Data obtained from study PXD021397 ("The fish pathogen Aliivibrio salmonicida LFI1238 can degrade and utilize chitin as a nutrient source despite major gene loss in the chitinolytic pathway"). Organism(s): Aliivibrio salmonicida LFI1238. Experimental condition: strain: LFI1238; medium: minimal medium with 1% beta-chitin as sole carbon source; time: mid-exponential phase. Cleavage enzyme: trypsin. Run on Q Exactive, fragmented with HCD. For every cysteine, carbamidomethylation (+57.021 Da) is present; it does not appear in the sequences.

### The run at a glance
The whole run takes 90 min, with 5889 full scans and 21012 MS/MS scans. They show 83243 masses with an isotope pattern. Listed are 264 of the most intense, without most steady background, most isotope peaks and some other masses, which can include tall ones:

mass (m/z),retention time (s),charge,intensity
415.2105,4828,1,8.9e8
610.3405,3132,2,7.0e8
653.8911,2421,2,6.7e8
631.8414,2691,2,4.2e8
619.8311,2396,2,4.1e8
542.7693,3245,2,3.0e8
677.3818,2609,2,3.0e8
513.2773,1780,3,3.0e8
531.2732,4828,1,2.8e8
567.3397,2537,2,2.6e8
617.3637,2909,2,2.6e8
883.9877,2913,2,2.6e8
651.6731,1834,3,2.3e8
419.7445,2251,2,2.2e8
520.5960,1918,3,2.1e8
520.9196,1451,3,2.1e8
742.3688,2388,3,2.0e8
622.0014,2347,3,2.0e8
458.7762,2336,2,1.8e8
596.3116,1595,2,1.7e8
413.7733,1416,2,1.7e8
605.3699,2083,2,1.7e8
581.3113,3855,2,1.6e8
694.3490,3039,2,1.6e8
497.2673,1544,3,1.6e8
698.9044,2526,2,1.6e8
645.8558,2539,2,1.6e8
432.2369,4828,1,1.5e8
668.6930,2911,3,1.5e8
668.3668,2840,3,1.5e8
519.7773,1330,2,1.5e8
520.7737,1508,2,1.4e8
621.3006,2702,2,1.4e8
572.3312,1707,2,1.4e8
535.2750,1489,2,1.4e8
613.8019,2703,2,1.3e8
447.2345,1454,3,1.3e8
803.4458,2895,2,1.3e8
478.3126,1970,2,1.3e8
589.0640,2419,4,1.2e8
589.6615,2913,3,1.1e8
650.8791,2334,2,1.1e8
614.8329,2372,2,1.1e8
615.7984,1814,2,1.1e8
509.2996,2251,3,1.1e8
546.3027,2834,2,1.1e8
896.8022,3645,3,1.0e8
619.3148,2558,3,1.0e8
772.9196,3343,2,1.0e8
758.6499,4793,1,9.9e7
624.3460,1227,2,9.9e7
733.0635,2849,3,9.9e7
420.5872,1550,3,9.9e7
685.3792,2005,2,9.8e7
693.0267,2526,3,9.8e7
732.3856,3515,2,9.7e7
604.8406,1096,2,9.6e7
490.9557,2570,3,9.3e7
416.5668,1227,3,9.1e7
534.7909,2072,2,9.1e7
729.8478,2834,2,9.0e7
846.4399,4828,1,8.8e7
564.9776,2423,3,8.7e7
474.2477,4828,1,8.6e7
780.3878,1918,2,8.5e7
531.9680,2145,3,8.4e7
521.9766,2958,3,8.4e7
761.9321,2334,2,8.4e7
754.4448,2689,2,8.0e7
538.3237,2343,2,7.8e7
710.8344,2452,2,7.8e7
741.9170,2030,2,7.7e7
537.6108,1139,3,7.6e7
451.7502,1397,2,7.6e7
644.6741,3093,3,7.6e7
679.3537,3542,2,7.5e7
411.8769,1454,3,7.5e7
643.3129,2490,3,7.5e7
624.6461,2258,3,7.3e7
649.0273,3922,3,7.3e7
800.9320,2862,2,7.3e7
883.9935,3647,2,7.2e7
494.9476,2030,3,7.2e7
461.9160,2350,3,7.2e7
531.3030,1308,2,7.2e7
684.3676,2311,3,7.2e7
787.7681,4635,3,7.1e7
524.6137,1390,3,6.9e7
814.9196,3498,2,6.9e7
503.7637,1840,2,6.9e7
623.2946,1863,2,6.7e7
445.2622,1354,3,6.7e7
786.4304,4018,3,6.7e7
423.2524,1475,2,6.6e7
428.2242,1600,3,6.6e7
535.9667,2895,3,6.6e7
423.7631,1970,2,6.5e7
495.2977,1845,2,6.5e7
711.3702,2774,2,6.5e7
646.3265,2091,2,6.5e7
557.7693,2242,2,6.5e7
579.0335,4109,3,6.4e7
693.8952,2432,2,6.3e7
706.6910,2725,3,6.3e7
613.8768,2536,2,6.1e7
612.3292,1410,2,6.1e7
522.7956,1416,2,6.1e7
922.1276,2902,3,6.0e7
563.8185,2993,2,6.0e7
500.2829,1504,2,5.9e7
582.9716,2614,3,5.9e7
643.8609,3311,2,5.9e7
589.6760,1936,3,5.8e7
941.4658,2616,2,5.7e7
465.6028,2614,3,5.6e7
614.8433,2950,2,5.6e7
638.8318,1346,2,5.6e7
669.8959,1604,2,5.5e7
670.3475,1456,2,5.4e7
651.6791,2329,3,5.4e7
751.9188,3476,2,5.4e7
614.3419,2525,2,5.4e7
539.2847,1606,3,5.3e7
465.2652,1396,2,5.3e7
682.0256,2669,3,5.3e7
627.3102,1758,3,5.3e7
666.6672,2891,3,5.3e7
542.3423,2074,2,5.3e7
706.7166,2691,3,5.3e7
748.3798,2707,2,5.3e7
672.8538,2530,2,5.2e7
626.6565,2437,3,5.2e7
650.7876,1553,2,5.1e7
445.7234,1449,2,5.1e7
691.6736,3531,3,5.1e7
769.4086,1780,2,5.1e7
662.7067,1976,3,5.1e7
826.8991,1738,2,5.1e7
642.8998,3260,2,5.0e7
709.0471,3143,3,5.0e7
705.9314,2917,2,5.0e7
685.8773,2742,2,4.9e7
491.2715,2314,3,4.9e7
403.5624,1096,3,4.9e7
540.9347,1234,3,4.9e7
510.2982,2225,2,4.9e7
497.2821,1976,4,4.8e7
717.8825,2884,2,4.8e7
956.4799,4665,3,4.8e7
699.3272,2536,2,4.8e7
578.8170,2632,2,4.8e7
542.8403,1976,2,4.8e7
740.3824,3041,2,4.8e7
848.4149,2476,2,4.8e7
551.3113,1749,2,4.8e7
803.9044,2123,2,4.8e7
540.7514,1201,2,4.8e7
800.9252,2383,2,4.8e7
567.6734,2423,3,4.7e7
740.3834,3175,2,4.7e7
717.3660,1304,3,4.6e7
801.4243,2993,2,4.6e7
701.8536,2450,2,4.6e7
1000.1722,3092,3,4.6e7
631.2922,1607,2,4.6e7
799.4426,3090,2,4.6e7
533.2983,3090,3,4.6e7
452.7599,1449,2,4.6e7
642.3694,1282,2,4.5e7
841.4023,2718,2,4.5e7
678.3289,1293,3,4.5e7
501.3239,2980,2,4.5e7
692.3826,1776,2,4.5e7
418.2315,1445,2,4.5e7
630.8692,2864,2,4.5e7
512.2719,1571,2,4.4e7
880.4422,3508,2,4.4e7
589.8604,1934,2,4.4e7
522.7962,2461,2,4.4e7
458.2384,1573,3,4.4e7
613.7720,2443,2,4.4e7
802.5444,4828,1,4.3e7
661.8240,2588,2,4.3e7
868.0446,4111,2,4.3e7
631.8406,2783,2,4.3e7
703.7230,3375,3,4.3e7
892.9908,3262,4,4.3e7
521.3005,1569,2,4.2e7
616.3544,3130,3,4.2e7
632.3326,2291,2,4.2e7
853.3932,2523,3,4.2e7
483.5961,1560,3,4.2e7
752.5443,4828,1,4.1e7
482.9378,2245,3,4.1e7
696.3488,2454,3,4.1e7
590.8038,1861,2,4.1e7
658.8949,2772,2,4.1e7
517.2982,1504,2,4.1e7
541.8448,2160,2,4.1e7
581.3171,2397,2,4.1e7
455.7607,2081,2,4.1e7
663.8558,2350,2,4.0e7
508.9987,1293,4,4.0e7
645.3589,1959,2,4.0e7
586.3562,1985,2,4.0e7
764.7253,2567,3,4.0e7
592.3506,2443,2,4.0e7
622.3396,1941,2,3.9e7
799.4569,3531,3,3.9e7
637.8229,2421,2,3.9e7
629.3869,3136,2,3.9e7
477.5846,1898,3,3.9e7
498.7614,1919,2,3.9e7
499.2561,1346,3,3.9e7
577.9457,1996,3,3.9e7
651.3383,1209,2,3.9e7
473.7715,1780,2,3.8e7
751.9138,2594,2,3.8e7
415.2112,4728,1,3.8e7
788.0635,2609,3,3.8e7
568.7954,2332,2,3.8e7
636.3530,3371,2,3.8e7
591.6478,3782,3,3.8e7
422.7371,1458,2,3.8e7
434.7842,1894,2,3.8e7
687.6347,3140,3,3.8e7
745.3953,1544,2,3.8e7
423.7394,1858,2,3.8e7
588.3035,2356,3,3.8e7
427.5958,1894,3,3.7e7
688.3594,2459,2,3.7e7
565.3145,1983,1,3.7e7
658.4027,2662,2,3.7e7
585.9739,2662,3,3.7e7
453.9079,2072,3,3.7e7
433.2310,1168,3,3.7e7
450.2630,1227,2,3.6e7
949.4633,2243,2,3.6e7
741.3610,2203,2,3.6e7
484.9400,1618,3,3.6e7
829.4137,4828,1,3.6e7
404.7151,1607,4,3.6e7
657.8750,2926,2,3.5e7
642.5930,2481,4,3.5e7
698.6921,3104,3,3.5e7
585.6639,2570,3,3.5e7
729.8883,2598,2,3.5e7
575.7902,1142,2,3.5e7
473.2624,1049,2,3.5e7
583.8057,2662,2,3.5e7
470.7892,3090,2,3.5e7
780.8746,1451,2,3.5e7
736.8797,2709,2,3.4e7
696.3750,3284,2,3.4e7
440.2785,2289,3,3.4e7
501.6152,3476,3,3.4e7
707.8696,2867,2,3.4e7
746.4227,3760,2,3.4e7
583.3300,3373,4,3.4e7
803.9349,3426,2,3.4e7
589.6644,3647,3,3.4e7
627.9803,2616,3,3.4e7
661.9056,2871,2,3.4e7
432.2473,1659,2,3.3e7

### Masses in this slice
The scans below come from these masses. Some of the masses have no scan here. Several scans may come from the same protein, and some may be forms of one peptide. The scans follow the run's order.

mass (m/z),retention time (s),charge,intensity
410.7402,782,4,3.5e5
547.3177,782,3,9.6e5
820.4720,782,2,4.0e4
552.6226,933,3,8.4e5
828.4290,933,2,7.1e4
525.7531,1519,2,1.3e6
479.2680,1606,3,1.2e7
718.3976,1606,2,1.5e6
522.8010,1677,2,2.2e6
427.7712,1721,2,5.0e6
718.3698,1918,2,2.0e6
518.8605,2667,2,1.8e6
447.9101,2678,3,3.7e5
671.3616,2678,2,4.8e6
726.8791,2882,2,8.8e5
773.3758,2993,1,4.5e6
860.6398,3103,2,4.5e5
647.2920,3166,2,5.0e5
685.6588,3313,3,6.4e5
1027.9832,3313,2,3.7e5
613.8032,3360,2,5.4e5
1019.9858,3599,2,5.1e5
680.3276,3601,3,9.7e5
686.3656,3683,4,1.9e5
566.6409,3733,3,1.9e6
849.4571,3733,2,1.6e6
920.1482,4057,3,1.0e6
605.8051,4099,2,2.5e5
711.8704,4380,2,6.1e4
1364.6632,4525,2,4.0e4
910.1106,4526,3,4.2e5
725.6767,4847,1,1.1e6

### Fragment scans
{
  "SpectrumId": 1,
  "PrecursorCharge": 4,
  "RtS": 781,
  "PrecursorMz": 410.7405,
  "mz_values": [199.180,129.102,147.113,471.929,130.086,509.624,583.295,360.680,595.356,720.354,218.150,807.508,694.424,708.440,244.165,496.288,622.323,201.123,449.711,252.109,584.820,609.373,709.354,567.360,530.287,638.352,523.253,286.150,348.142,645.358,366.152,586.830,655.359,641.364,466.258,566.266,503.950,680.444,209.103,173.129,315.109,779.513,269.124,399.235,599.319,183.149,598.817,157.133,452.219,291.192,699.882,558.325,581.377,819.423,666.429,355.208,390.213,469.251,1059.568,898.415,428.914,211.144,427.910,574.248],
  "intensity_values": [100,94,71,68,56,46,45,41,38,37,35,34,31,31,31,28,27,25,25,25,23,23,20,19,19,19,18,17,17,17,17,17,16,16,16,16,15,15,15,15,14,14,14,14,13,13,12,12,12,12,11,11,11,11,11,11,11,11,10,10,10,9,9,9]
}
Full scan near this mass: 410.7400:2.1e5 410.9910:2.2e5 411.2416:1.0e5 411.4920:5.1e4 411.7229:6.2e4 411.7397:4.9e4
Peak identities: 129.102 is y1-H2O+, 130.086 is y1-NH3+, 147.113 is y1+, 183.149 is internal-PI-CO, 199.180 is a2+, 201.123 is y2-NH3+, 209.103 is internal-HA, 211.144 is internal-PI, 218.150 is y2+, 252.109 is internal-HN, 286.150 is internal-ER, 355.208 is y3+, 360.680 is y6++, 366.152 is internal-HNN, 399.235 is internal-IER, 428.914 is y11+++, 469.251 is y4+, 471.929 is y12+++, 496.288 is internal-IERP, 509.624 is y13+++, 566.266 is y5-NH3+, 581.377 is a5+, 583.295 is y5+, 609.373 is b5+, 720.354 is y6+, 819.423 is y7+
Proposed sequence: LIERPIVVHNNHAK
Estimated confidence: 98%
From: Arsenate reductase (VSAL_I2385, B6EJT8)
Likely interfering peptide: ISVAGM(+15.99)TK (2+), giving 452.219 is y4+, 523.253 is y5+, 622.323 is y6+, 709.354 is y7+

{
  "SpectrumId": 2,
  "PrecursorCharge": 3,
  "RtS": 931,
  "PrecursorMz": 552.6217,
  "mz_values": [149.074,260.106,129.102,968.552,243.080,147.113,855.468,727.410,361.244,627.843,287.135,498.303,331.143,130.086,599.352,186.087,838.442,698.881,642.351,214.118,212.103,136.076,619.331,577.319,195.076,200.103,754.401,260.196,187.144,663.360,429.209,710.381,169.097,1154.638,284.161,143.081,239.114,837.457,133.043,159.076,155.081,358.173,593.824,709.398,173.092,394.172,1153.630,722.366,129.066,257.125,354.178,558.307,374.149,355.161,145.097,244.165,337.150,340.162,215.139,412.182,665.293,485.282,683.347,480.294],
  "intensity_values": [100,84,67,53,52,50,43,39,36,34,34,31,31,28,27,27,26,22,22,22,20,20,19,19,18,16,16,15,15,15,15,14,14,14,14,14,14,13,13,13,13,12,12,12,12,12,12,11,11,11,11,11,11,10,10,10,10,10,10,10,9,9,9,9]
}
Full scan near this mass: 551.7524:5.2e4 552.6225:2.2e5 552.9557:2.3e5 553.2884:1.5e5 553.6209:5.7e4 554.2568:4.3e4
Peak identities: 129.102 is y1-H2O+, 130.086 is y1-NH3+, 143.081 is internal-AA, 145.097 is internal-AT-CO, 147.113 is y1+, 155.081 is internal-AT-H2O, 159.076 is internal-TG, 173.092 is internal-AT, 186.087 is internal-GQ, 187.144 is internal-TL-CO, 200.103 is internal-QA, 215.139 is internal-TL, 239.114 is internal-TH, 243.080 is b2-NH3+, 257.125 is internal-QQ, 260.106 is b2+, 260.196 is y2+, 287.135 is internal-TGQ, 331.143 is b3+, 340.162 is internal-THT, 358.173 is internal-QQT, 361.244 is y3+, 480.294 is y4-H2O+, 498.303 is y4+, 577.319 is y10++, 599.352 is y5+, 619.331 is y11-NH3++, 627.843 is y11++, 663.360 is y12++, 698.881 is y13++, 709.398 is y6-H2O+, 710.381 is y6-NH3+, 727.410 is y6+, 754.401 is y14-NH3++, 837.457 is y7-H2O+, 838.442 is y7-NH3+, 855.468 is y7+, 968.552 is y8+, 1153.630 is y10+, 1154.638 is y10+ isotope
Proposed sequence: MQAATGQLQQTHTLK
Estimated confidence: 99%
From: Large ribosomal subunit protein uL29 (rpmC, B6EPT3)

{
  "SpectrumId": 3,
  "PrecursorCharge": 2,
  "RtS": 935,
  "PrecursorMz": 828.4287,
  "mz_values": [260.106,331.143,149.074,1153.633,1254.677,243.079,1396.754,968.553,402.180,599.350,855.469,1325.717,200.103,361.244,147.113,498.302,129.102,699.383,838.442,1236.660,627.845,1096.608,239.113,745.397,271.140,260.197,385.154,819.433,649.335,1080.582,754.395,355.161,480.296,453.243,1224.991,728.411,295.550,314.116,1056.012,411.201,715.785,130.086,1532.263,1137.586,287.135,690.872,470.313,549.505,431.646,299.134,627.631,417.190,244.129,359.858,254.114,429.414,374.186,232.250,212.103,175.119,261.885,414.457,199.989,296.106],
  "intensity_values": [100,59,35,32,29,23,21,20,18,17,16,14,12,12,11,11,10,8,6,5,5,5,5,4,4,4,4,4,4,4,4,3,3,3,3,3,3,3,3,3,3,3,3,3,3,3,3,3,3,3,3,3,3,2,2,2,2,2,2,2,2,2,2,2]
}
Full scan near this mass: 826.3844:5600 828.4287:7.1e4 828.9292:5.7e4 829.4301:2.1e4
Same neutral mass as scan 2, in a different charge state and at about the same time. Recurring here: that scan's y2+, y3+, y4+, y5+, y7+, y8+, y10+ and y11++.
Peak identities: 129.102 is y1-H2O+, 130.086 is y1-NH3+, 147.113 is y1+, 200.103 is internal-QA, 239.113 is internal-TH, 243.079 is b2-NH3+, 244.129 is internal-AAT, 260.106 is b2+, 260.197 is y2+, 271.140 is internal-QAA, 287.135 is internal-TGQ, 314.116 is b3-NH3+, 331.143 is b3+, 361.244 is y3+, 374.186 is a4+, 385.154 is b4-NH3+, 402.180 is b4+, 453.243 is internal-THTL, 480.296 is y4-H2O+, 498.302 is y4+, 599.350 is y5+, 627.845 is y11++, 754.395 is y14-NH3++, 819.433 is precursor-H2O++, 838.442 is y7-NH3+, 855.469 is y7+, 968.553 is y8+, 1096.608 is y9+, 1153.633 is y10+, 1236.660 is y11-H2O+, 1254.677 is y11+, 1325.717 is y12+, 1396.754 is y13+
Proposed sequence: MQAATGQLQQTHTLK
Estimated confidence: 99%
From: Large ribosomal subunit protein uL29 (rpmC, B6EPT3)

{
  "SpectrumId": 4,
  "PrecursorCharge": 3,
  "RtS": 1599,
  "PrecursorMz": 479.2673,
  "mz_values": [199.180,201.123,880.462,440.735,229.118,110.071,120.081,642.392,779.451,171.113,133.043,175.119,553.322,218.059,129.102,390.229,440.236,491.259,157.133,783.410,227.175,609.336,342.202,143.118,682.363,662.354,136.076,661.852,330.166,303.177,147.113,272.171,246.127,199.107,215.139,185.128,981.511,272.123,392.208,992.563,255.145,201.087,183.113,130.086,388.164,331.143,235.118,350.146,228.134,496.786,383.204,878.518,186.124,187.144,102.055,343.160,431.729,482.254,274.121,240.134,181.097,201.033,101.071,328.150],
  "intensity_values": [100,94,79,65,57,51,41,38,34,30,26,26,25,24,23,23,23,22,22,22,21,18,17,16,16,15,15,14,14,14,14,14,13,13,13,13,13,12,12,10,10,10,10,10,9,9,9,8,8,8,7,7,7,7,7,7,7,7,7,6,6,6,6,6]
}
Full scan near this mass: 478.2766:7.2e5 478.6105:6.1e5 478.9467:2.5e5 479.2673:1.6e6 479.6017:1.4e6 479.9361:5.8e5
Peak identities: 101.071 is Imm-Q, 102.055 is Imm-E, 110.071 is Imm-H, 171.113 is internal-TP-CO, 175.119 is y1+, 181.097 is internal-TP-H2O, 187.144 is internal-IT-CO, 199.107 is internal-TP, 199.180 is a2+, 201.123 is internal-LD-CO, 215.139 is internal-IT, 227.175 is b2+, 229.118 is internal-LD, 303.177 is y2+, 328.150 is internal-PTE, 330.166 is internal-DIT, 342.202 is b3+, 383.204 is y6-H2O++, 392.208 is y6++, 431.729 is y7-H2O++, 440.236 is y3+, 440.735 is y7++, 482.254 is y8-H2O++, 491.259 is y8++, 553.322 is y4+, 661.852 is y11++, 662.354 is y11++ isotope, 682.363 is y5+, 783.410 is y6+, 880.462 is y7+, 981.511 is y8+
Proposed sequence: ILDITPTELHQR
Estimated confidence: 99%
From: Fructose-1,6-bisphosphatase class 1 (fbp, B6EPV3)

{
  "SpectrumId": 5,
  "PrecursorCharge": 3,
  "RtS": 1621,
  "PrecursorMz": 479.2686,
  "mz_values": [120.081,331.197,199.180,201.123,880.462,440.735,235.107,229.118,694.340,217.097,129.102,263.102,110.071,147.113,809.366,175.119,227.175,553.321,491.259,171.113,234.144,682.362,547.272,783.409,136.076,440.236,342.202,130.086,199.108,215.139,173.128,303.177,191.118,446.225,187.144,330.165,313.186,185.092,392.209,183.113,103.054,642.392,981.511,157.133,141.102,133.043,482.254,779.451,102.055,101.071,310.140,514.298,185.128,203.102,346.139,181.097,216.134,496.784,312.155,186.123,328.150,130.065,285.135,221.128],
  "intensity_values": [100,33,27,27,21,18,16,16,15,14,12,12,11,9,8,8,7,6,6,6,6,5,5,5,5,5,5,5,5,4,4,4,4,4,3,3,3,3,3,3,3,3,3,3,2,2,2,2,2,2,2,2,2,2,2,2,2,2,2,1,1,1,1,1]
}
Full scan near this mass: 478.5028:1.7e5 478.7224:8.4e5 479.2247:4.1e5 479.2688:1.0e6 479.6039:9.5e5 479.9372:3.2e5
Same precursor as scan 4 and at about the same time. Recurring here: scan 4's y4+, y5+, y6+, y6++, y7+, y7++, y8+ and y8++.
Peak identities: 101.071 is Imm-Q, 102.055 is Imm-E, 110.071 is Imm-H, 175.119 is y1+, 199.180 is a2+, 227.175 is b2+, 303.177 is y2+, 310.140 is internal-PTE-H2O, 312.155 is internal-DIT-H2O, 328.150 is internal-PTE, 330.165 is internal-DIT, 342.202 is b3+, 392.209 is y6++, 440.236 is y3+, 440.735 is y7++, 482.254 is y8-H2O++, 491.259 is y8++, 553.321 is y4+, 682.362 is y5+, 783.409 is y6+, 880.462 is y7+, 981.511 is y8+
Proposed sequence: ILDITPTELHQR
Estimated confidence: 99%
From: Fructose-1,6-bisphosphatase class 1 (fbp, B6EPV3)

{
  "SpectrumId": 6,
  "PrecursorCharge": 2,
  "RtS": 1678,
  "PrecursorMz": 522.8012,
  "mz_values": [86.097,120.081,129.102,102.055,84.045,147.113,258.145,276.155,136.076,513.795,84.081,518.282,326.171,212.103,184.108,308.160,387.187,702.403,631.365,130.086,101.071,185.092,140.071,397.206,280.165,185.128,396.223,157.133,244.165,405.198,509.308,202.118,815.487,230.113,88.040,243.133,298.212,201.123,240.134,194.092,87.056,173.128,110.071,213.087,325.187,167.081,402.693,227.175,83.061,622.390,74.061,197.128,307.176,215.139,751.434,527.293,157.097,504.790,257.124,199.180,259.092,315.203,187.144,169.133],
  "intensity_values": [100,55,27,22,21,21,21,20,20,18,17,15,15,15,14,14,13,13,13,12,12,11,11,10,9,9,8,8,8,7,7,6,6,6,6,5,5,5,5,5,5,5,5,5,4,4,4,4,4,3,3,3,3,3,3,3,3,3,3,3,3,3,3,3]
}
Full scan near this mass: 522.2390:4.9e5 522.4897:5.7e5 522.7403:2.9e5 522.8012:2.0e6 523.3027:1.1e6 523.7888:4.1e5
Peak identities: 74.061 is Imm-T, 84.045 is Imm-E-H2O, 84.081 is Imm-K-NH3, 86.097 is Imm-L/I, 101.071 is a1+, 102.055 is Imm-E, 129.102 is y1-H2O+, 130.086 is y1-NH3+, 147.113 is y1+, 157.133 is internal-LA-CO, 185.128 is internal-LA, 187.144 is internal-TL-CO, 197.128 is internal-TL-H2O, 199.180 is internal-LL-CO, 202.118 is a2+, 212.103 is b2-H2O+, 213.087 is b2-NH3+, 215.139 is internal-TL, 227.175 is internal-LL, 230.113 is b2+, 243.133 is internal-LE, 258.145 is y2-H2O+, 259.092 is internal-EE, 276.155 is y2+, 298.212 is internal-LAL, 315.203 is a3+, 325.187 is b3-H2O+, 326.171 is b3-NH3+, 387.187 is y3-H2O+, 396.223 is b4-H2O+, 397.206 is b4-NH3+, 405.198 is y3+, 509.308 is b5-H2O+, 513.795 is precursor-H2O++, 518.282 is y4+, 622.390 is b6-H2O+, 631.365 is y5+, 702.403 is y6+, 751.434 is b7-H2O+, 815.487 is y7+
Proposed sequence: QTLALLEEK
Estimated confidence: 99%
From: Arsenate reductase (VSAL_I2385, B6EJT8)

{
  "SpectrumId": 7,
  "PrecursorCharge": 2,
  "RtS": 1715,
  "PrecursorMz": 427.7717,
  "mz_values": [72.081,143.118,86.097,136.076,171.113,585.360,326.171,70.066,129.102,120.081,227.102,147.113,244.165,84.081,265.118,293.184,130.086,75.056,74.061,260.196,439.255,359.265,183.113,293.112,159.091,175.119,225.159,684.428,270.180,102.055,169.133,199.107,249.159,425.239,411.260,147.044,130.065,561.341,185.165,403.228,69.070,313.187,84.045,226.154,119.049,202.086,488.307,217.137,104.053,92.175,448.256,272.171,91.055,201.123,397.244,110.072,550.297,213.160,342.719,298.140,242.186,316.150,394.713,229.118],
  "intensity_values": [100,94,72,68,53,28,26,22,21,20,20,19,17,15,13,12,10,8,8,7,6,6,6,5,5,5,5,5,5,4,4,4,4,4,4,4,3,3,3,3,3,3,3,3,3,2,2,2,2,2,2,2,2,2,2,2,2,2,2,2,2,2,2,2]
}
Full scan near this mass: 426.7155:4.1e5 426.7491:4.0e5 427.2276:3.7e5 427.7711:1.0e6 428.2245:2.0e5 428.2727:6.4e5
Peak identities: 70.066 is Imm-P, 72.081 is Imm-V, 84.045 is Imm-E-H2O, 84.081 is Imm-K-NH3, 86.097 is Imm-L/I, 102.055 is Imm-E, 129.102 is y1-H2O+, 130.086 is y1-NH3+, 143.118 is a2+, 147.113 is y1+, 171.113 is b2+, 185.165 is internal-IV-CO, 199.107 is internal-PE-CO, 201.123 is internal-EV-CO, 213.160 is internal-IV, 227.102 is internal-PE, 229.118 is internal-EV, 242.186 is a3+, 260.196 is y2+, 270.180 is b3+, 293.184 is y5++, 326.171 is internal-VPE, 342.719 is y6++, 359.265 is y3+, 425.239 is internal-VPEV, 439.255 is internal-IVPE, 488.307 is y4+, 585.360 is y5+, 684.428 is y6+
Proposed sequence: GIVPEVIK
Estimated confidence: 99%
From: Arsenate reductase (VSAL_I2385, B6EJT8)

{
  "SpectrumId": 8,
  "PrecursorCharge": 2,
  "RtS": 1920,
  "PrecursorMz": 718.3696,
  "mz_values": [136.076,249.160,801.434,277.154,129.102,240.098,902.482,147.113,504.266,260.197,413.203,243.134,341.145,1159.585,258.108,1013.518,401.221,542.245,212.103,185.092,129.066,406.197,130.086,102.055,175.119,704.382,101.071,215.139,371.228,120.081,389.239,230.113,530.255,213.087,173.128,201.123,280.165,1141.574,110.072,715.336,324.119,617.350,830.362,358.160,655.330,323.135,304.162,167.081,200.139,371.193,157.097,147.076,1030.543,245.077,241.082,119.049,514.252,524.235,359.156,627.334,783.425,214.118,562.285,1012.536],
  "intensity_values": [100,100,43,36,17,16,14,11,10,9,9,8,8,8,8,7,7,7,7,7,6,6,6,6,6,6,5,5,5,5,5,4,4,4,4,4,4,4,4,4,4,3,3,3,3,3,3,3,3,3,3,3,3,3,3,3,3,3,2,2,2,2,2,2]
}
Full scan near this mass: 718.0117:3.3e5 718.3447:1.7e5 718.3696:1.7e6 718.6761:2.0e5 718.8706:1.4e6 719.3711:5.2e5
Peak identities: 101.071 is Imm-Q, 102.055 is Imm-E, 129.102 is y1-H2O+, 130.086 is y1-NH3+, 136.076 is Imm-Y, 147.113 is y1+, 157.097 is internal-PS-CO, 167.081 is internal-PS-H2O, 173.128 is internal-SI-CO, 185.092 is internal-PS, 201.123 is internal-SI, 212.103 is internal-QT-H2O, 215.139 is internal-LE-CO, 230.113 is internal-QT, 240.098 is internal-EQ-H2O, 243.134 is internal-LE, 245.077 is internal-DE, 249.160 is a2+, 258.108 is internal-EQ, 260.197 is y2+, 277.154 is b2+, 341.145 is internal-EQT-H2O, 358.160 is internal-IDE, 359.156 is internal-EQT, 371.193 is internal-LEQ, 371.228 is y3-H2O+, 389.239 is y3+, 401.221 is y7++, 406.197 is b3+, 413.203 is internal-PSID, 504.266 is y4+, 542.245 is internal-PSIDE, 617.350 is y5+, 655.330 is internal-PSIDEL, 704.382 is y6+, 715.336 is b6-NH3+, 783.425 is y7-H2O+, 801.434 is y7+, 902.482 is y8+, 1012.536 is y9-H2O+, 1013.518 is y9-NH3+, 1030.543 is y9+, 1141.574 is y10-H2O+, 1159.585 is y10+
Proposed sequence: YLEQTPSIDELK
Estimated confidence: 99%
From: Arsenate reductase (VSAL_I2385, B6EJT8)

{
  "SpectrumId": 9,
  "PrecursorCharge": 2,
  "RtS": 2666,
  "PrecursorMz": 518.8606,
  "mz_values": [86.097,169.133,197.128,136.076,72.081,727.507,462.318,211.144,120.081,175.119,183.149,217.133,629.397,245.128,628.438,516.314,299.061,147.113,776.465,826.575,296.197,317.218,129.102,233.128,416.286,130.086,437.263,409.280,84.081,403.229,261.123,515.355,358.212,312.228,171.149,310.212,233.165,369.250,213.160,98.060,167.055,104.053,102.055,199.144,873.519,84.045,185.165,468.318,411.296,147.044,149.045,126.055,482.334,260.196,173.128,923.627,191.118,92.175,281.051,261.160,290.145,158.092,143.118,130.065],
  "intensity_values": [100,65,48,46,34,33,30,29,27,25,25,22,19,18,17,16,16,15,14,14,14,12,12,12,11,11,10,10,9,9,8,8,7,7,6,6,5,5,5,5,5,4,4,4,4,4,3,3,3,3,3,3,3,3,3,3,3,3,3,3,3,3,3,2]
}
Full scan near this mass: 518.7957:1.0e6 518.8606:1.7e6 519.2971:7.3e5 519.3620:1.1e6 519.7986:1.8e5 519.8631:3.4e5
Peak identities: 72.081 is Imm-V, 84.081 is Imm-K-NH3, 86.097 is Imm-L/I, 129.102 is y1-H2O+, 130.086 is y1-NH3+, 147.113 is y1+, 169.133 is internal-PV-CO, 171.149 is internal-VV-CO, 183.149 is a2+, 185.165 is internal-VL-CO, 197.128 is internal-PV, 199.144 is internal-VV, 211.144 is b2+, 213.160 is internal-VL, 260.196 is y2+, 296.197 is internal-PVV, 310.212 is b3+, 312.228 is internal-VVL, 317.218 is y3+, 369.250 is internal-LVVG, 409.280 is b4+, 411.296 is internal-VVLV, 416.286 is y4+, 462.318 is y9++, 515.355 is y5+, 628.438 is y6+, 727.507 is y7+, 826.575 is y8+, 923.627 is y9+
Proposed sequence: LPVVLVVGIK
Estimated confidence: 99%
From: ATP-dependent dethiobiotin synthetase BioD (bioD, B6ESC4)

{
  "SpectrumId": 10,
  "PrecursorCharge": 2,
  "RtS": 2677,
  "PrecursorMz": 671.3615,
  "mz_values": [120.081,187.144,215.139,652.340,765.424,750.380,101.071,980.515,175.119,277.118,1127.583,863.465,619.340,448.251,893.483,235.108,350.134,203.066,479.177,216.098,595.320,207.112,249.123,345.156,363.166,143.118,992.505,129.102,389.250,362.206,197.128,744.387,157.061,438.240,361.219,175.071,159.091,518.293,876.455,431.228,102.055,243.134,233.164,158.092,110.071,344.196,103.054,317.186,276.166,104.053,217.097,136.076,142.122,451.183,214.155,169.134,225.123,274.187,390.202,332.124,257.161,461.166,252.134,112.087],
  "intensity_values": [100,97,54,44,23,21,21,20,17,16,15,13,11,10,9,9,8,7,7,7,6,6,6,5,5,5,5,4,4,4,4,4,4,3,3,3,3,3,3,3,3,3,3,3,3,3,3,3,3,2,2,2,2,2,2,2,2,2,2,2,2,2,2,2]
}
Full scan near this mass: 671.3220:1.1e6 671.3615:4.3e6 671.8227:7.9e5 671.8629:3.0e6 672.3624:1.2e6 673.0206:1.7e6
Peak identities: 101.071 is Imm-Q, 112.087 is Imm-R-NH3, 120.081 is Imm-F, 157.061 is internal-SS-H2O, 158.092 is y1-NH3+, 175.071 is internal-SS, 175.119 is y1+, 187.144 is a2+, 197.128 is b2-H2O+, 207.112 is internal-FS-CO, 215.139 is b2+, 216.098 is internal-SQ, 217.097 is internal-FS-H2O, 235.108 is internal-FS, 257.161 is y2-NH3+, 274.187 is y2+, 344.196 is b3-H2O+, 345.156 is internal-FSQ-H2O, 361.219 is y3+, 362.206 is b3+, 363.166 is internal-FSQ, 431.228 is b4-H2O+, 438.240 is y8-H2O++, 448.251 is y4+, 595.320 is y5+, 652.340 is y6+, 765.424 is y7+, 876.455 is b8-H2O+, 893.483 is y8+, 980.515 is y9+, 1127.583 is y10+
Proposed sequence: TLFSQLGFSSVR
Estimated confidence: 99%
From: Arsenate reductase (VSAL_I2385, B6EJT8)
Likely interfering peptide: SDFEIMTELTR (2+), giving 203.066 is b2+, 276.166 is y2+, 350.134 is b3+, 389.250 is y3+, 479.177 is b4+, 518.293 is y4+, 619.340 is y5+, 750.380 is y6+, 863.465 is y7+, 992.505 is y8+

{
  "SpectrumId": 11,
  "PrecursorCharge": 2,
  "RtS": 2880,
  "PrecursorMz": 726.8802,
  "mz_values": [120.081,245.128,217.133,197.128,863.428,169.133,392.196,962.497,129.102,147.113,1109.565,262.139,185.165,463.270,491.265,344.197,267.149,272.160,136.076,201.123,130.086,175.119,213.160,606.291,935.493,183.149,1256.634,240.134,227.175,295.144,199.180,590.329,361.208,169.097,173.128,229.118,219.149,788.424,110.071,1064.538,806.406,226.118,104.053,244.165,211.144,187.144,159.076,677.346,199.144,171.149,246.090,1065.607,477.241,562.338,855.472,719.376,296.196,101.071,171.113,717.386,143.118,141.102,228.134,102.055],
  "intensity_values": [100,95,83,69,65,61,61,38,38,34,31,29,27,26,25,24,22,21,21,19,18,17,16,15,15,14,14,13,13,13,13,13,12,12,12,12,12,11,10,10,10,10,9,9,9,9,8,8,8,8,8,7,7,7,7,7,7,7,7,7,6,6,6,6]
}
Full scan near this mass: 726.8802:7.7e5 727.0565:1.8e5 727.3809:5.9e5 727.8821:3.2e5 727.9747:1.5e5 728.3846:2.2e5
Peak identities: 104.053 is Imm-M, 120.081 is Imm-F, 129.102 is y1-H2O+, 130.086 is y1-NH3+, 147.113 is y1+, 169.133 is a2+, 173.128 is internal-SI-CO, 197.128 is b2+, 201.123 is internal-SI, 217.133 is internal-PF-CO, 228.134 is internal-IN, 245.128 is internal-PF, 246.090 is internal-NM, 262.139 is y2+, 267.149 is internal-FF-CO, 295.144 is internal-FF, 344.197 is b3+, 361.208 is y3+, 392.196 is internal-PFF, 463.270 is a4+, 491.265 is b4+, 562.338 is a5+, 590.329 is b5+, 606.291 is y5+, 677.346 is y12++, 719.376 is y6+, 806.406 is y7+, 863.428 is y8+, 962.497 is y9+, 1109.565 is y10+, 1256.634 is y11+
Proposed sequence: VPFFVGSINMVDK
Estimated confidence: 99%
From: Fructose-1,6-bisphosphatase class 1 (fbp, B6EPV3)

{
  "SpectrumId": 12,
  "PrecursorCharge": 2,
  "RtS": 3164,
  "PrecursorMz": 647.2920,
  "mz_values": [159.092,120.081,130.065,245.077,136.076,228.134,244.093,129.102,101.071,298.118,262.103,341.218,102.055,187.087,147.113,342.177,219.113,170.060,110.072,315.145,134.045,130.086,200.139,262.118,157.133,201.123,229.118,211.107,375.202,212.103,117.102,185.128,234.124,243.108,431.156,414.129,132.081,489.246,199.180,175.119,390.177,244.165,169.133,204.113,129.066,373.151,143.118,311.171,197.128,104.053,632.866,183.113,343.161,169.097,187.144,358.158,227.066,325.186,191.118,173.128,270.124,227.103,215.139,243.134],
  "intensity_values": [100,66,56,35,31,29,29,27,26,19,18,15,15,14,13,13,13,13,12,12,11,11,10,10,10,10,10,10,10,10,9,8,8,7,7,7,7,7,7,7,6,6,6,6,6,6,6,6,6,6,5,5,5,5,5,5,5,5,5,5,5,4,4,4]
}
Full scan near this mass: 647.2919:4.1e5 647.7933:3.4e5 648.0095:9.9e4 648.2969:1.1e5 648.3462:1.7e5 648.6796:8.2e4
Peak identities: 101.071 is Imm-Q, 102.055 is Imm-E, 120.081 is Imm-F, 134.045 is y1+, 159.092 is Imm-W, 200.139 is a2+, 211.107 is b2-NH3+, 228.134 is b2+, 244.093 is y2-H2O+, 245.077 is y2-NH3+, 262.103 is y2+, 342.177 is b3+, 358.158 is internal-LDE, 375.202 is internal-NFL, 390.177 is internal-QNF, 431.156 is y3-NH3+, 489.246 is b4+
Proposed sequence: VQNFLDEWQD
Estimated confidence: 99%
From: Fructose-1,6-bisphosphatase class 1 (fbp, B6EPV3)

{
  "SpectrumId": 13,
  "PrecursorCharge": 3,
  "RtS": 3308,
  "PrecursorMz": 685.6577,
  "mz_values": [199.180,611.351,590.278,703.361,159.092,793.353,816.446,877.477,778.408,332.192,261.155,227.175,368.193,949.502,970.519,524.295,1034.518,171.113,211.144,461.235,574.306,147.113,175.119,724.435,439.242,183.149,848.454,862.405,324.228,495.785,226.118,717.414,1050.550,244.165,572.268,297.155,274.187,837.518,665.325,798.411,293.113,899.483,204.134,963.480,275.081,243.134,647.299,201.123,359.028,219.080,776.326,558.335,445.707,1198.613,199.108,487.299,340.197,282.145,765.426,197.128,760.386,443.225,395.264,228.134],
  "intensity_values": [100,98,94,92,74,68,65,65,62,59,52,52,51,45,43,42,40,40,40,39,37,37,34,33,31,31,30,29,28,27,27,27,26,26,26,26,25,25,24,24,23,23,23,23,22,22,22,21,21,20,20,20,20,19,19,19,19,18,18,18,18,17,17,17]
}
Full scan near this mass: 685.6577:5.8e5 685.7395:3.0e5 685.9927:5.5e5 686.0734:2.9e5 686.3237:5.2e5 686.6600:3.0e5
Peak identities: 147.113 is y1+, 199.180 is a2+, 204.134 is y2+, 227.175 is b2+, 261.155 is y3+, 332.192 is y4+, 443.225 is y5-H2O+, 461.235 is y5+, 572.268 is y6-H2O+, 590.278 is y6+, 703.361 is y7+, 776.326 is b6-NH3+, 793.353 is b6+, 816.446 is y8+, 899.483 is y9-CH4SO+, 963.480 is y9+, 970.519 is y10-CH4SO+, 1034.518 is y10+, 1198.613 is y12-CH4SO+
Proposed sequence: LLYECNPMAM(+15.99)LIEEAGGK
Estimated confidence: 99%
From: Fructose-1,6-bisphosphatase class 1 (fbp, B6EPV3)
Likely interfering peptide: HVLEADLVIGAVLIPGAAAPK (3+), giving 244.165 is y2+, 611.351 is y7+, 665.325 is b6+, 724.435 is y8+, 778.408 is b7+, 837.518 is y9+, 877.477 is b8+

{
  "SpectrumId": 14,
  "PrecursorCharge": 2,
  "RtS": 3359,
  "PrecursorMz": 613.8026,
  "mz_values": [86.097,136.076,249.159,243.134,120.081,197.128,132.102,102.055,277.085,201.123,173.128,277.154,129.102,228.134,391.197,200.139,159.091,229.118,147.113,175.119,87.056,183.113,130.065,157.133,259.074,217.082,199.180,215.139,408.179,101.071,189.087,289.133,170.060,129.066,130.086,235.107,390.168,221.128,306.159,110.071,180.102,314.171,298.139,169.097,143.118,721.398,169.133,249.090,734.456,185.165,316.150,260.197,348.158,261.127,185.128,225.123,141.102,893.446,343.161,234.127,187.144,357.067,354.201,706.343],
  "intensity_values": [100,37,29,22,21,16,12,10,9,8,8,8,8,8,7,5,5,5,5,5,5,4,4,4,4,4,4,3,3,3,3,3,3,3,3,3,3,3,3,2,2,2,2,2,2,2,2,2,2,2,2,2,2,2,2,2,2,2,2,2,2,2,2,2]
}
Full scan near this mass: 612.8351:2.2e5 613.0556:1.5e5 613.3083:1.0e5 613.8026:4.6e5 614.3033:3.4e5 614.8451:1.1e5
Peak identities: 86.097 is Imm-L/I, 87.056 is Imm-N, 102.055 is Imm-E, 132.102 is y1+, 136.076 is Imm-Y, 173.128 is internal-SL-CO, 183.113 is internal-SL-H2O, 200.139 is internal-IN-CO, 201.123 is internal-SL, 228.134 is internal-IN, 229.118 is internal-LD, 243.134 is y2-H2O+, 249.090 is internal-M(+15.99)E-CO, 249.159 is a2+, 259.074 is internal-M(+15.99)E-H2O, 261.127 is internal-LM(+15.99), 277.085 is internal-M(+15.99)E, 277.154 is b2+, 298.139 is internal-LDS-H2O, 316.150 is internal-LDS, 343.161 is internal-NLD, 348.158 is internal-SLM(+15.99), 390.168 is y3-H2O+, 391.197 is b3+, 408.179 is y3+, 706.343 is b6+
Proposed sequence: YINLDSLM(+15.99)EI
Estimated confidence: 99%
From: ATP-dependent dethiobiotin synthetase BioD (bioD, B6ESC4)

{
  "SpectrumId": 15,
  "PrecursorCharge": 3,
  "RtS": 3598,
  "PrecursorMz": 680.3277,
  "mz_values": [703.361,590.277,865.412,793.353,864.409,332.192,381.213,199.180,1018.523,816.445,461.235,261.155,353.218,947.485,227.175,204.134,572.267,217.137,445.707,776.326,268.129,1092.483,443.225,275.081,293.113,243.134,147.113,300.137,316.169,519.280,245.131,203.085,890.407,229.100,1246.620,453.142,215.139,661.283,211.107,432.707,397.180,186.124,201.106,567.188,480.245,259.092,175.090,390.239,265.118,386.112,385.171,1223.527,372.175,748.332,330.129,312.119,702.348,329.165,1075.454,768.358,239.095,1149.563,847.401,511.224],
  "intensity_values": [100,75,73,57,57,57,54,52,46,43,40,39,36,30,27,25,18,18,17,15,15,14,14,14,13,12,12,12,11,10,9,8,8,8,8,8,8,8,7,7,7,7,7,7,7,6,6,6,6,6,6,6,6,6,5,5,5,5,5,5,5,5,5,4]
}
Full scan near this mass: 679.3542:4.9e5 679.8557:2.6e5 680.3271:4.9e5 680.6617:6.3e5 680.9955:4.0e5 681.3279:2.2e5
Compared with scan 13, the neutral mass is about 15.99 Da lighter. The peaks in common include that scan's y1+, y2+, y3+, y4+, y5+, y6+, y7+ and y8+. Shifted by that mass: that scan's y9+ to 947.485, y10+ to 1018.523.
Peak identities: 147.113 is y1+, 175.090 is internal-MA-CO, 186.124 is y2-H2O+, 199.180 is a2+, 201.106 is internal-PM-CO, 203.085 is internal-MA, 204.134 is y2+, 215.139 is internal-IE-CO, 217.137 is internal-ML-CO, 227.175 is b2+, 229.100 is internal-PM, 243.134 is internal-IE, 245.131 is internal-ML, 259.092 is internal-EE, 261.155 is y3+, 265.118 is internal-YE-CO, 275.081 is internal-CN, 293.113 is internal-YE, 300.137 is internal-PMA, 312.119 is internal-EEA-H2O, 316.169 is internal-AML, 330.129 is internal-EEA, 332.192 is y4+, 372.175 is internal-IEE, 390.239 is b3+, 443.225 is y5-H2O+, 453.142 is internal-YEC, 461.235 is y5+, 519.280 is b4+, 567.188 is internal-YECN, 572.267 is y6-H2O+, 590.277 is y6+, 703.361 is y7+, 776.326 is b6-NH3+, 793.353 is b6+, 816.445 is y8+, 890.407 is b7+, 947.485 is y9+, 1018.523 is y10+, 1075.454 is b9-NH3+, 1092.483 is b9+, 1149.563 is y11+, 1223.527 is b10+, 1246.620 is y12+
Proposed sequence: LLYECNPMAMLIEEAGGK
Estimated confidence: 99%
From: Fructose-1,6-bisphosphatase class 1 (fbp, B6EPV3)

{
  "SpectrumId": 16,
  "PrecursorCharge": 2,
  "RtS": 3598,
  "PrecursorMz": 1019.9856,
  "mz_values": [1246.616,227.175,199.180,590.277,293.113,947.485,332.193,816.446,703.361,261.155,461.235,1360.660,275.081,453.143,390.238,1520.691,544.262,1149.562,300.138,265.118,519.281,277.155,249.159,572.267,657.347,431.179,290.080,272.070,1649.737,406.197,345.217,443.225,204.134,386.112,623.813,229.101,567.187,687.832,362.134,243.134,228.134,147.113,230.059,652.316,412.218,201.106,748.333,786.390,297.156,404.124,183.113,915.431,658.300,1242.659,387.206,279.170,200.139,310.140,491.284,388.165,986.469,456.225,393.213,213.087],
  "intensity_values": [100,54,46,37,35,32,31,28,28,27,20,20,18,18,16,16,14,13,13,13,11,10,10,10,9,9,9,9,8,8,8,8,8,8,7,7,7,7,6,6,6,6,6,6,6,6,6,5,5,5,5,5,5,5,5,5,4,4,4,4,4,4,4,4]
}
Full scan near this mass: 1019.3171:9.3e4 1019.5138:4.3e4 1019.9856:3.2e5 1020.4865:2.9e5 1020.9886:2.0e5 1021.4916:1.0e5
The same neutral mass as scan 15, at another charge and at about the same time. Recurring here: that scan's y4+, y5+, y6+, y7+, y8+, y9+, y11+ and y12+.
Peak identities: 147.113 is y1+, 199.180 is a2+, 201.106 is internal-PM-CO, 204.134 is y2+, 227.175 is b2+, 229.101 is internal-PM, 243.134 is internal-IE, 249.159 is internal-LY-CO, 261.155 is y3+, 265.118 is internal-YE-CO, 272.070 is internal-EC-H2O, 275.081 is internal-CN, 277.155 is internal-LY, 290.080 is internal-EC, 293.113 is internal-YE, 300.138 is internal-PMA, 332.193 is y4+, 386.112 is internal-ECN-H2O, 390.238 is b3+, 404.124 is internal-ECN, 406.197 is internal-LYE, 431.179 is internal-PMAM, 443.225 is y5-H2O+, 453.143 is internal-YEC, 461.235 is y5+, 491.284 is a4+, 519.281 is b4+, 544.262 is internal-PMAML, 567.187 is internal-YECN, 572.267 is y6-H2O+, 590.277 is y6+, 623.813 is y12++, 657.347 is internal-PMAMLI, 703.361 is y7+, 816.446 is y8+, 947.485 is y9+, 1149.562 is y11+, 1246.616 is y12+, 1360.660 is y13+, 1520.691 is y14+, 1649.737 is y15+
Proposed sequence: LLYECNPMAMLIEEAGGK
Estimated confidence: 99%
From: Fructose-1,6-bisphosphatase class 1 (fbp, B6EPV3)

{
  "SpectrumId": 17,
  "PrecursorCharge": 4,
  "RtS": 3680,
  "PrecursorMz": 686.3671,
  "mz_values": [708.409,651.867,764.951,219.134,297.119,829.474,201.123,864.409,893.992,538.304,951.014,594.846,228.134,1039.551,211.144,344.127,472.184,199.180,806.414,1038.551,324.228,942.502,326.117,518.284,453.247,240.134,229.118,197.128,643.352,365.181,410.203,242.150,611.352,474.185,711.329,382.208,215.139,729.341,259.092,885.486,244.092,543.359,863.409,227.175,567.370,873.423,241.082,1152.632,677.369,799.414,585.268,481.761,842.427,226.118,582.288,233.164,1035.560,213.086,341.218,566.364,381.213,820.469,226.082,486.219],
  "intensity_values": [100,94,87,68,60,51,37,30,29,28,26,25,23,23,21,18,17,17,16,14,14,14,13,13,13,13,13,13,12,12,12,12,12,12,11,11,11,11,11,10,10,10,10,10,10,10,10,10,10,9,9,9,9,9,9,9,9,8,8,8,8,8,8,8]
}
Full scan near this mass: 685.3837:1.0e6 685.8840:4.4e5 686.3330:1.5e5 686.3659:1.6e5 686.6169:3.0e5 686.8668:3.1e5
Peak identities: 199.180 is internal-LL-CO, 201.123 is internal-VE-CO, 226.082 is internal-NE-H2O, 227.175 is internal-LL, 228.134 is internal-LN, 229.118 is internal-VE, 240.134 is b2-H2O+, 241.082 is internal-EE-H2O, 244.092 is internal-NE, 259.092 is internal-EE, 341.218 is internal-LLN, 453.247 is b4-H2O+, 481.761 is y7++, 486.219 is internal-EELN, 538.304 is y8++, 582.288 is b5-H2O+, 594.846 is y9++, 643.352 is y10-NH3++, 651.867 is y10++, 677.369 is y5+, 708.409 is y11++, 711.329 is b6-H2O+, 729.341 is b6+, 764.951 is y12++, 806.414 is y6+, 820.469 is y13-H2O++, 829.474 is y13++, 842.427 is b7+, 885.486 is y14-NH3++, 893.992 is y14++, 942.502 is y15-NH3++, 951.014 is y15++
Proposed sequence: EKNVEELNEELLNLLREQFNLR
Estimated confidence: 99%
From: Large ribosomal subunit protein uL29 (rpmC, B6EPT3)

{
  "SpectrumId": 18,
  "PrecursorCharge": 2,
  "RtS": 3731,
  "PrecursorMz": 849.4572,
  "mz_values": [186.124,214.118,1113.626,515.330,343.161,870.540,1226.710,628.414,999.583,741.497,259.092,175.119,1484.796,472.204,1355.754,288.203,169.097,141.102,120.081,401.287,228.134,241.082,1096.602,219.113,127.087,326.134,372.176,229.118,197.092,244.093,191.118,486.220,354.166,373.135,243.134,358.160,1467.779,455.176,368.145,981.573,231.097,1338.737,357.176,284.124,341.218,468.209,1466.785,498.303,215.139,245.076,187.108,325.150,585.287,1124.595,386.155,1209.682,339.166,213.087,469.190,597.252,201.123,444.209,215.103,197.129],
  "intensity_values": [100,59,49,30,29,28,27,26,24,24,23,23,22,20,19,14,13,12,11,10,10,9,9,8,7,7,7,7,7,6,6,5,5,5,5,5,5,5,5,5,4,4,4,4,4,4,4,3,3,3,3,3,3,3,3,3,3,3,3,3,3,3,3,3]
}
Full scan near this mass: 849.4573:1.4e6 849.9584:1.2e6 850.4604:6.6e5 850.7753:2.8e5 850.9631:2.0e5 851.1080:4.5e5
Peak identities: 175.119 is y1+, 186.124 is a2+, 197.092 is b2-NH3+, 201.123 is internal-VE-CO, 214.118 is b2+, 215.139 is internal-EL-CO, 228.134 is internal-LN, 229.118 is internal-VE, 231.097 is internal-EE-CO, 241.082 is internal-EE-H2O, 243.134 is internal-EL, 244.093 is internal-NE, 259.092 is internal-EE, 288.203 is y2+, 325.150 is b3-H2O+, 326.134 is b3-NH3+, 339.166 is internal-ELN-H2O, 341.218 is internal-LLN, 343.161 is b3+, 354.166 is internal-EEL-H2O, 357.176 is internal-ELN, 358.160 is internal-VEE, 372.176 is internal-EEL, 373.135 is internal-NEE, 401.287 is y3+, 444.209 is a4+, 455.176 is b4-NH3+, 472.204 is b4+, 486.220 is internal-EELN, 498.303 is y4-NH3+, 515.330 is y4+, 585.287 is b5+, 628.414 is y5+, 741.497 is y6+, 870.540 is y7+, 981.573 is y8-H2O+, 999.583 is y8+, 1096.602 is y9-NH3+, 1113.626 is y9+, 1209.682 is y10-NH3+, 1226.710 is y10+, 1338.737 is y11-NH3+, 1355.754 is y11+, 1466.785 is y12-H2O+, 1467.779 is y12-NH3+, 1484.796 is y12+
Proposed sequence: NVEELNEELLNLLR
Estimated confidence: 99%
From: Large ribosomal subunit protein uL29 (rpmC, B6EPT3)

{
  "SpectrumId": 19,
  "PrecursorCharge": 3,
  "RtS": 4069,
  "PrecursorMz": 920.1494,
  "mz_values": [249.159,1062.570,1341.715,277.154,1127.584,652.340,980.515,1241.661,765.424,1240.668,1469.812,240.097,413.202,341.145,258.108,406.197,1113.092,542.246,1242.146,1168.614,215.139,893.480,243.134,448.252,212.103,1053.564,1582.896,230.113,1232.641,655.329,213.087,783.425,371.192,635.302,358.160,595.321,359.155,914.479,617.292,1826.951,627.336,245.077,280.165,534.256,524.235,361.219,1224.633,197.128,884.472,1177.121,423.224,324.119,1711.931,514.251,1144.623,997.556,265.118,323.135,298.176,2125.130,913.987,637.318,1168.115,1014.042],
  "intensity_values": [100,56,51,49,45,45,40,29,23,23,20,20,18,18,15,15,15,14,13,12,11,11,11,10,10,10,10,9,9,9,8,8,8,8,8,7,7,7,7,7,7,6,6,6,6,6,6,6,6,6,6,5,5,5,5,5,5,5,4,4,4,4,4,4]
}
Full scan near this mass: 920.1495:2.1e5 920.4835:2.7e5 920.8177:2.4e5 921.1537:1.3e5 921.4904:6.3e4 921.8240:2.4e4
Against scan 8, this peptide measures about 1322.70 Da heavier. The peaks in common include scan 8's b2+ and b3+. Shifted by that mass, divided by the ion's charge: scan 8's y1+ to 1469.812 (y13+ here), y2+ to 1582.896 (y14+ here), y3+ to 1711.931 (y15+ here), y4+ to 1826.951 (y16+ here), y7++ to 1062.570 (y19++ here).
Peak identities: 197.128 is internal-TL-H2O, 212.103 is internal-QT-H2O, 215.139 is internal-TL, 230.113 is internal-QT, 240.097 is internal-EQ-H2O, 243.134 is internal-LE, 245.077 is internal-DE, 249.159 is a2+, 258.108 is internal-EQ, 277.154 is b2+, 280.165 is internal-PSI-H2O, 298.176 is internal-PSI, 341.145 is internal-EQT-H2O, 358.160 is internal-IDE, 359.155 is internal-EQT, 361.219 is y3+, 371.192 is internal-LEQ, 406.197 is b3+, 413.202 is internal-PSID, 448.252 is y4+, 534.256 is b4+, 542.246 is internal-PSIDE, 595.321 is y5+, 617.292 is b5-H2O+, 635.302 is b5+, 652.340 is y6+, 655.329 is internal-PSIDEL, 765.424 is y7+, 893.480 is y8+, 913.987 is y16++, 914.479 is precursor-NH3+++, 980.515 is y9+, 1014.042 is y18++, 1053.564 is y19-H2O++, 1062.570 is y19++, 1113.092 is y20++, 1127.584 is y10+, 1168.115 is y21-H2O++, 1168.614 is y21-NH3++, 1177.121 is y21++, 1232.641 is y22-H2O++, 1240.668 is y11+, 1341.715 is y12+, 1469.812 is y13+, 1582.896 is y14+, 1711.931 is y15+, 1826.951 is y16+
Proposed sequence: YLEQTPSIDELKTLFSQLGFSSVR
Estimated confidence: 99%
From: Arsenate reductase (VSAL_I2385, B6EJT8)

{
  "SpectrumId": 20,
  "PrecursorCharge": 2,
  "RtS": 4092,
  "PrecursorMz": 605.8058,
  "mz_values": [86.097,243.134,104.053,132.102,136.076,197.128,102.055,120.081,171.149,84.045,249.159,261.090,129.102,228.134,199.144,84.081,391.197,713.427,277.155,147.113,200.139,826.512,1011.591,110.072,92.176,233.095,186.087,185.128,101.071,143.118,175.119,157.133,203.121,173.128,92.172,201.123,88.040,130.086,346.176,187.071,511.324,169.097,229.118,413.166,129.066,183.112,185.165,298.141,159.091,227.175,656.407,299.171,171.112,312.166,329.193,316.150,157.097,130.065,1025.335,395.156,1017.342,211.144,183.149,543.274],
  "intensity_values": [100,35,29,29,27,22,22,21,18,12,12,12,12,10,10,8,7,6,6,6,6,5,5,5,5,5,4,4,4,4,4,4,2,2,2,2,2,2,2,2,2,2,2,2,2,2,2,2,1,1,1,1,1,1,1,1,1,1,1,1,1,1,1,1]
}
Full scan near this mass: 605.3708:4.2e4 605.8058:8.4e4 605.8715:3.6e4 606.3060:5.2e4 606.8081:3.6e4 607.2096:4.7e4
Against scan 14, the neutral mass is about 15.99 Da lighter. The peaks in common include scan 14's b2+, b3+ and y1+.
Peak identities: 84.045 is Imm-E-H2O, 86.097 is Imm-L/I, 88.040 is Imm-D, 102.055 is Imm-E, 104.053 is Imm-M, 132.102 is y1+, 136.076 is Imm-Y, 173.128 is internal-SL-CO, 183.112 is internal-SL-H2O, 200.139 is internal-IN-CO, 201.123 is internal-SL, 228.134 is internal-IN, 229.118 is internal-LD, 233.095 is internal-ME-CO, 243.134 is y2-H2O+, 249.159 is a2+, 261.090 is internal-ME, 277.155 is b2+, 298.141 is internal-LDS-H2O, 316.150 is internal-LDS, 391.197 is b3+
Proposed sequence: YINLDSLMEI
Estimated confidence: 80%
From: ATP-dependent dethiobiotin synthetase BioD (bioD, B6ESC4), if the peptide is right

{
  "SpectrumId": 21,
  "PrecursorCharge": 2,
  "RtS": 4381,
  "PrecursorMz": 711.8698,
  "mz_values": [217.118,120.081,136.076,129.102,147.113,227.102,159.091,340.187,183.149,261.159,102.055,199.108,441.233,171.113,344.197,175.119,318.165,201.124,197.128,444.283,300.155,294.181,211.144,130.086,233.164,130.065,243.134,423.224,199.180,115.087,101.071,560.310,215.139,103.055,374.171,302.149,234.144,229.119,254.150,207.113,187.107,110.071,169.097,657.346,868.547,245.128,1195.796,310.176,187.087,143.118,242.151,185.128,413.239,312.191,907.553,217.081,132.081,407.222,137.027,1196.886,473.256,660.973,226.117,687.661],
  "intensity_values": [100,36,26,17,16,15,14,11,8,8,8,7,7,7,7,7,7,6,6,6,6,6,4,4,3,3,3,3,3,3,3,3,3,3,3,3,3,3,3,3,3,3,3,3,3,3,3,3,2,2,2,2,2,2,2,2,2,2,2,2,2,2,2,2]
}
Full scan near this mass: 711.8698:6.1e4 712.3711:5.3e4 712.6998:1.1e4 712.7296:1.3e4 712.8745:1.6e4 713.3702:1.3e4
Peak identities: no assignments
Proposed sequence: unknown

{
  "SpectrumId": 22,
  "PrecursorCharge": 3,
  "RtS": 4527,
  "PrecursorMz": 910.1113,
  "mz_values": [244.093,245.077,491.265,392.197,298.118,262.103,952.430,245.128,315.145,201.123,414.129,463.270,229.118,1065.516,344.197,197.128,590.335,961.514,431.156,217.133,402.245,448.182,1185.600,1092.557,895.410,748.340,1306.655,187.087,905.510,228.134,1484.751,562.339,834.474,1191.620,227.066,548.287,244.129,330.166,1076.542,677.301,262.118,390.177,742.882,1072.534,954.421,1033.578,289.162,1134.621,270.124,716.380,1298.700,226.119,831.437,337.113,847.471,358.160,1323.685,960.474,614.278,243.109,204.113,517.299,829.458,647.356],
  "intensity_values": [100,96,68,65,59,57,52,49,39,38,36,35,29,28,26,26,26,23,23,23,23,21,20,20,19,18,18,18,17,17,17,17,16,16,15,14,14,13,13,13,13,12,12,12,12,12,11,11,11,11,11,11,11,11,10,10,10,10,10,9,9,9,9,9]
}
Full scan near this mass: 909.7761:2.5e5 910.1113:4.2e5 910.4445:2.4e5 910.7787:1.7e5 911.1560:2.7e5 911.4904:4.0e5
Peak identities: 197.128 is b2+, 226.119 is internal-VGS-H2O, 244.093 is y2-H2O+, 244.129 is internal-VGS, 245.077 is y2-NH3+, 262.103 is y2+, 344.197 is b3+, 358.160 is internal-LDE, 390.177 is internal-QNF, 392.197 is internal-PFF, 431.156 is y3-NH3+, 448.182 is y3+, 463.270 is a4+, 491.265 is b4+, 548.287 is internal-PFFVG, 562.339 is a5+, 590.335 is b5+, 647.356 is b6+, 716.380 is b7-H2O+, 829.458 is b8-H2O+, 831.437 is b15++, 847.471 is b8+, 961.514 is b9+, 1092.557 is b10+, 1191.620 is b11+, 1306.655 is b12+
Proposed sequence: VPFFVGSINMVDKVQNFLDEWQD selected as M+1
Estimated confidence: 90%
Competing matches: VPFFVGSINMVDKVQN(+0.98)FLDEWQD (prob. 5%)
The 1 Da shift has two readings: isotope or deamidation.
From: Fructose-1,6-bisphosphatase class 1 (fbp, B6EPV3)

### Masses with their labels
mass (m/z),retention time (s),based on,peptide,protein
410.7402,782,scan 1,LIERPIVVHNNHAK,Arsenate reductase (B6EJT8)
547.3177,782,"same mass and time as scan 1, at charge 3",LIERPIVVHNNHAK,Arsenate reductase (B6EJT8)
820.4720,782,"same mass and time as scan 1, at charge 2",LIERPIVVHNNHAK,Arsenate reductase (B6EJT8)
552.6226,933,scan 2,MQAATGQLQQTHTLK,rpmC
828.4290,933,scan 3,MQAATGQLQQTHTLK,rpmC
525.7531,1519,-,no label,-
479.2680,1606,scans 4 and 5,ILDITPTELHQR,fbp
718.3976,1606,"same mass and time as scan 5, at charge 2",ILDITPTELHQR,fbp
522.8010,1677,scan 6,QTLALLEEK,Arsenate reductase (B6EJT8)
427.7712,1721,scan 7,GIVPEVIK,Arsenate reductase (B6EJT8)
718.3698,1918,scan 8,YLEQTPSIDELK,Arsenate reductase (B6EJT8)
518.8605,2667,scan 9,LPVVLVVGIK,bioD
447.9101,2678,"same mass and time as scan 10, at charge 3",TLFSQLGFSSVR,Arsenate reductase (B6EJT8)
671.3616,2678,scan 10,TLFSQLGFSSVR,Arsenate reductase (B6EJT8)
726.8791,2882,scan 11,VPFFVGSINMVDK,fbp
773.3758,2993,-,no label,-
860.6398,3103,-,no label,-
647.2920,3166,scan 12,VQNFLDEWQD,fbp
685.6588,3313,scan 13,LLYECNPMAM(+15.99)LIEEAGGK,fbp
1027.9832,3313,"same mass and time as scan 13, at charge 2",LLYECNPMAM(+15.99)LIEEAGGK,fbp
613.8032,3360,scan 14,YINLDSLM(+15.99)EI,bioD
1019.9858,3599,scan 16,LLYECNPMAMLIEEAGGK,fbp
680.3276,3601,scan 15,LLYECNPMAMLIEEAGGK,fbp
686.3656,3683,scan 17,EKNVEELNEELLNLLREQFNLR,rpmC
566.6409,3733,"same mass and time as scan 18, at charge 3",NVEELNEELLNLLR,rpmC
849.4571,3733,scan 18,NVEELNEELLNLLR,rpmC
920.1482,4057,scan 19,YLEQTPSIDELKTLFSQLGFSSVR,Arsenate reductase (B6EJT8)
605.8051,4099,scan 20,YINLDSLMEI (uncertain),"bioD, if the peptide is right"
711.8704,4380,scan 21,no label,-
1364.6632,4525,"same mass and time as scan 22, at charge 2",VPFFVGSINMVDKVQNFLDEWQD selected as M+1,fbp
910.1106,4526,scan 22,VPFFVGSINMVDKVQNFLDEWQD selected as M+1,fbp
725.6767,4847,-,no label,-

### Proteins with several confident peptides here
- Scans 1, 6, 7, 8, 10 and 19: 6 peptides of Arsenate reductase (VSAL_I2385, B6EJT8). These scans cover residues 16-56 and 91-104 of its 116 residues.
- Scans 2, 3, 17 and 18: 3 peptides of Large ribosomal subunit protein uL29 (rpmC, B6EPT3). These scans cover residues 8-44 of its 63 residues.
- Scans 4, 5, 11, 12, 13, 15, 16 and 22: 5 peptides of Fructose-1,6-bisphosphatase class 1 (fbp, B6EPV3). These scans cover residues 277-294 and 302-336 of its 336 residues.
- Scans 9 and 14: 2 peptides of ATP-dependent dethiobiotin synthetase BioD (bioD, B6ESC4). These scans cover residues 140-149 and 218-227 of its 227 residues. Scan 20 may belong here too.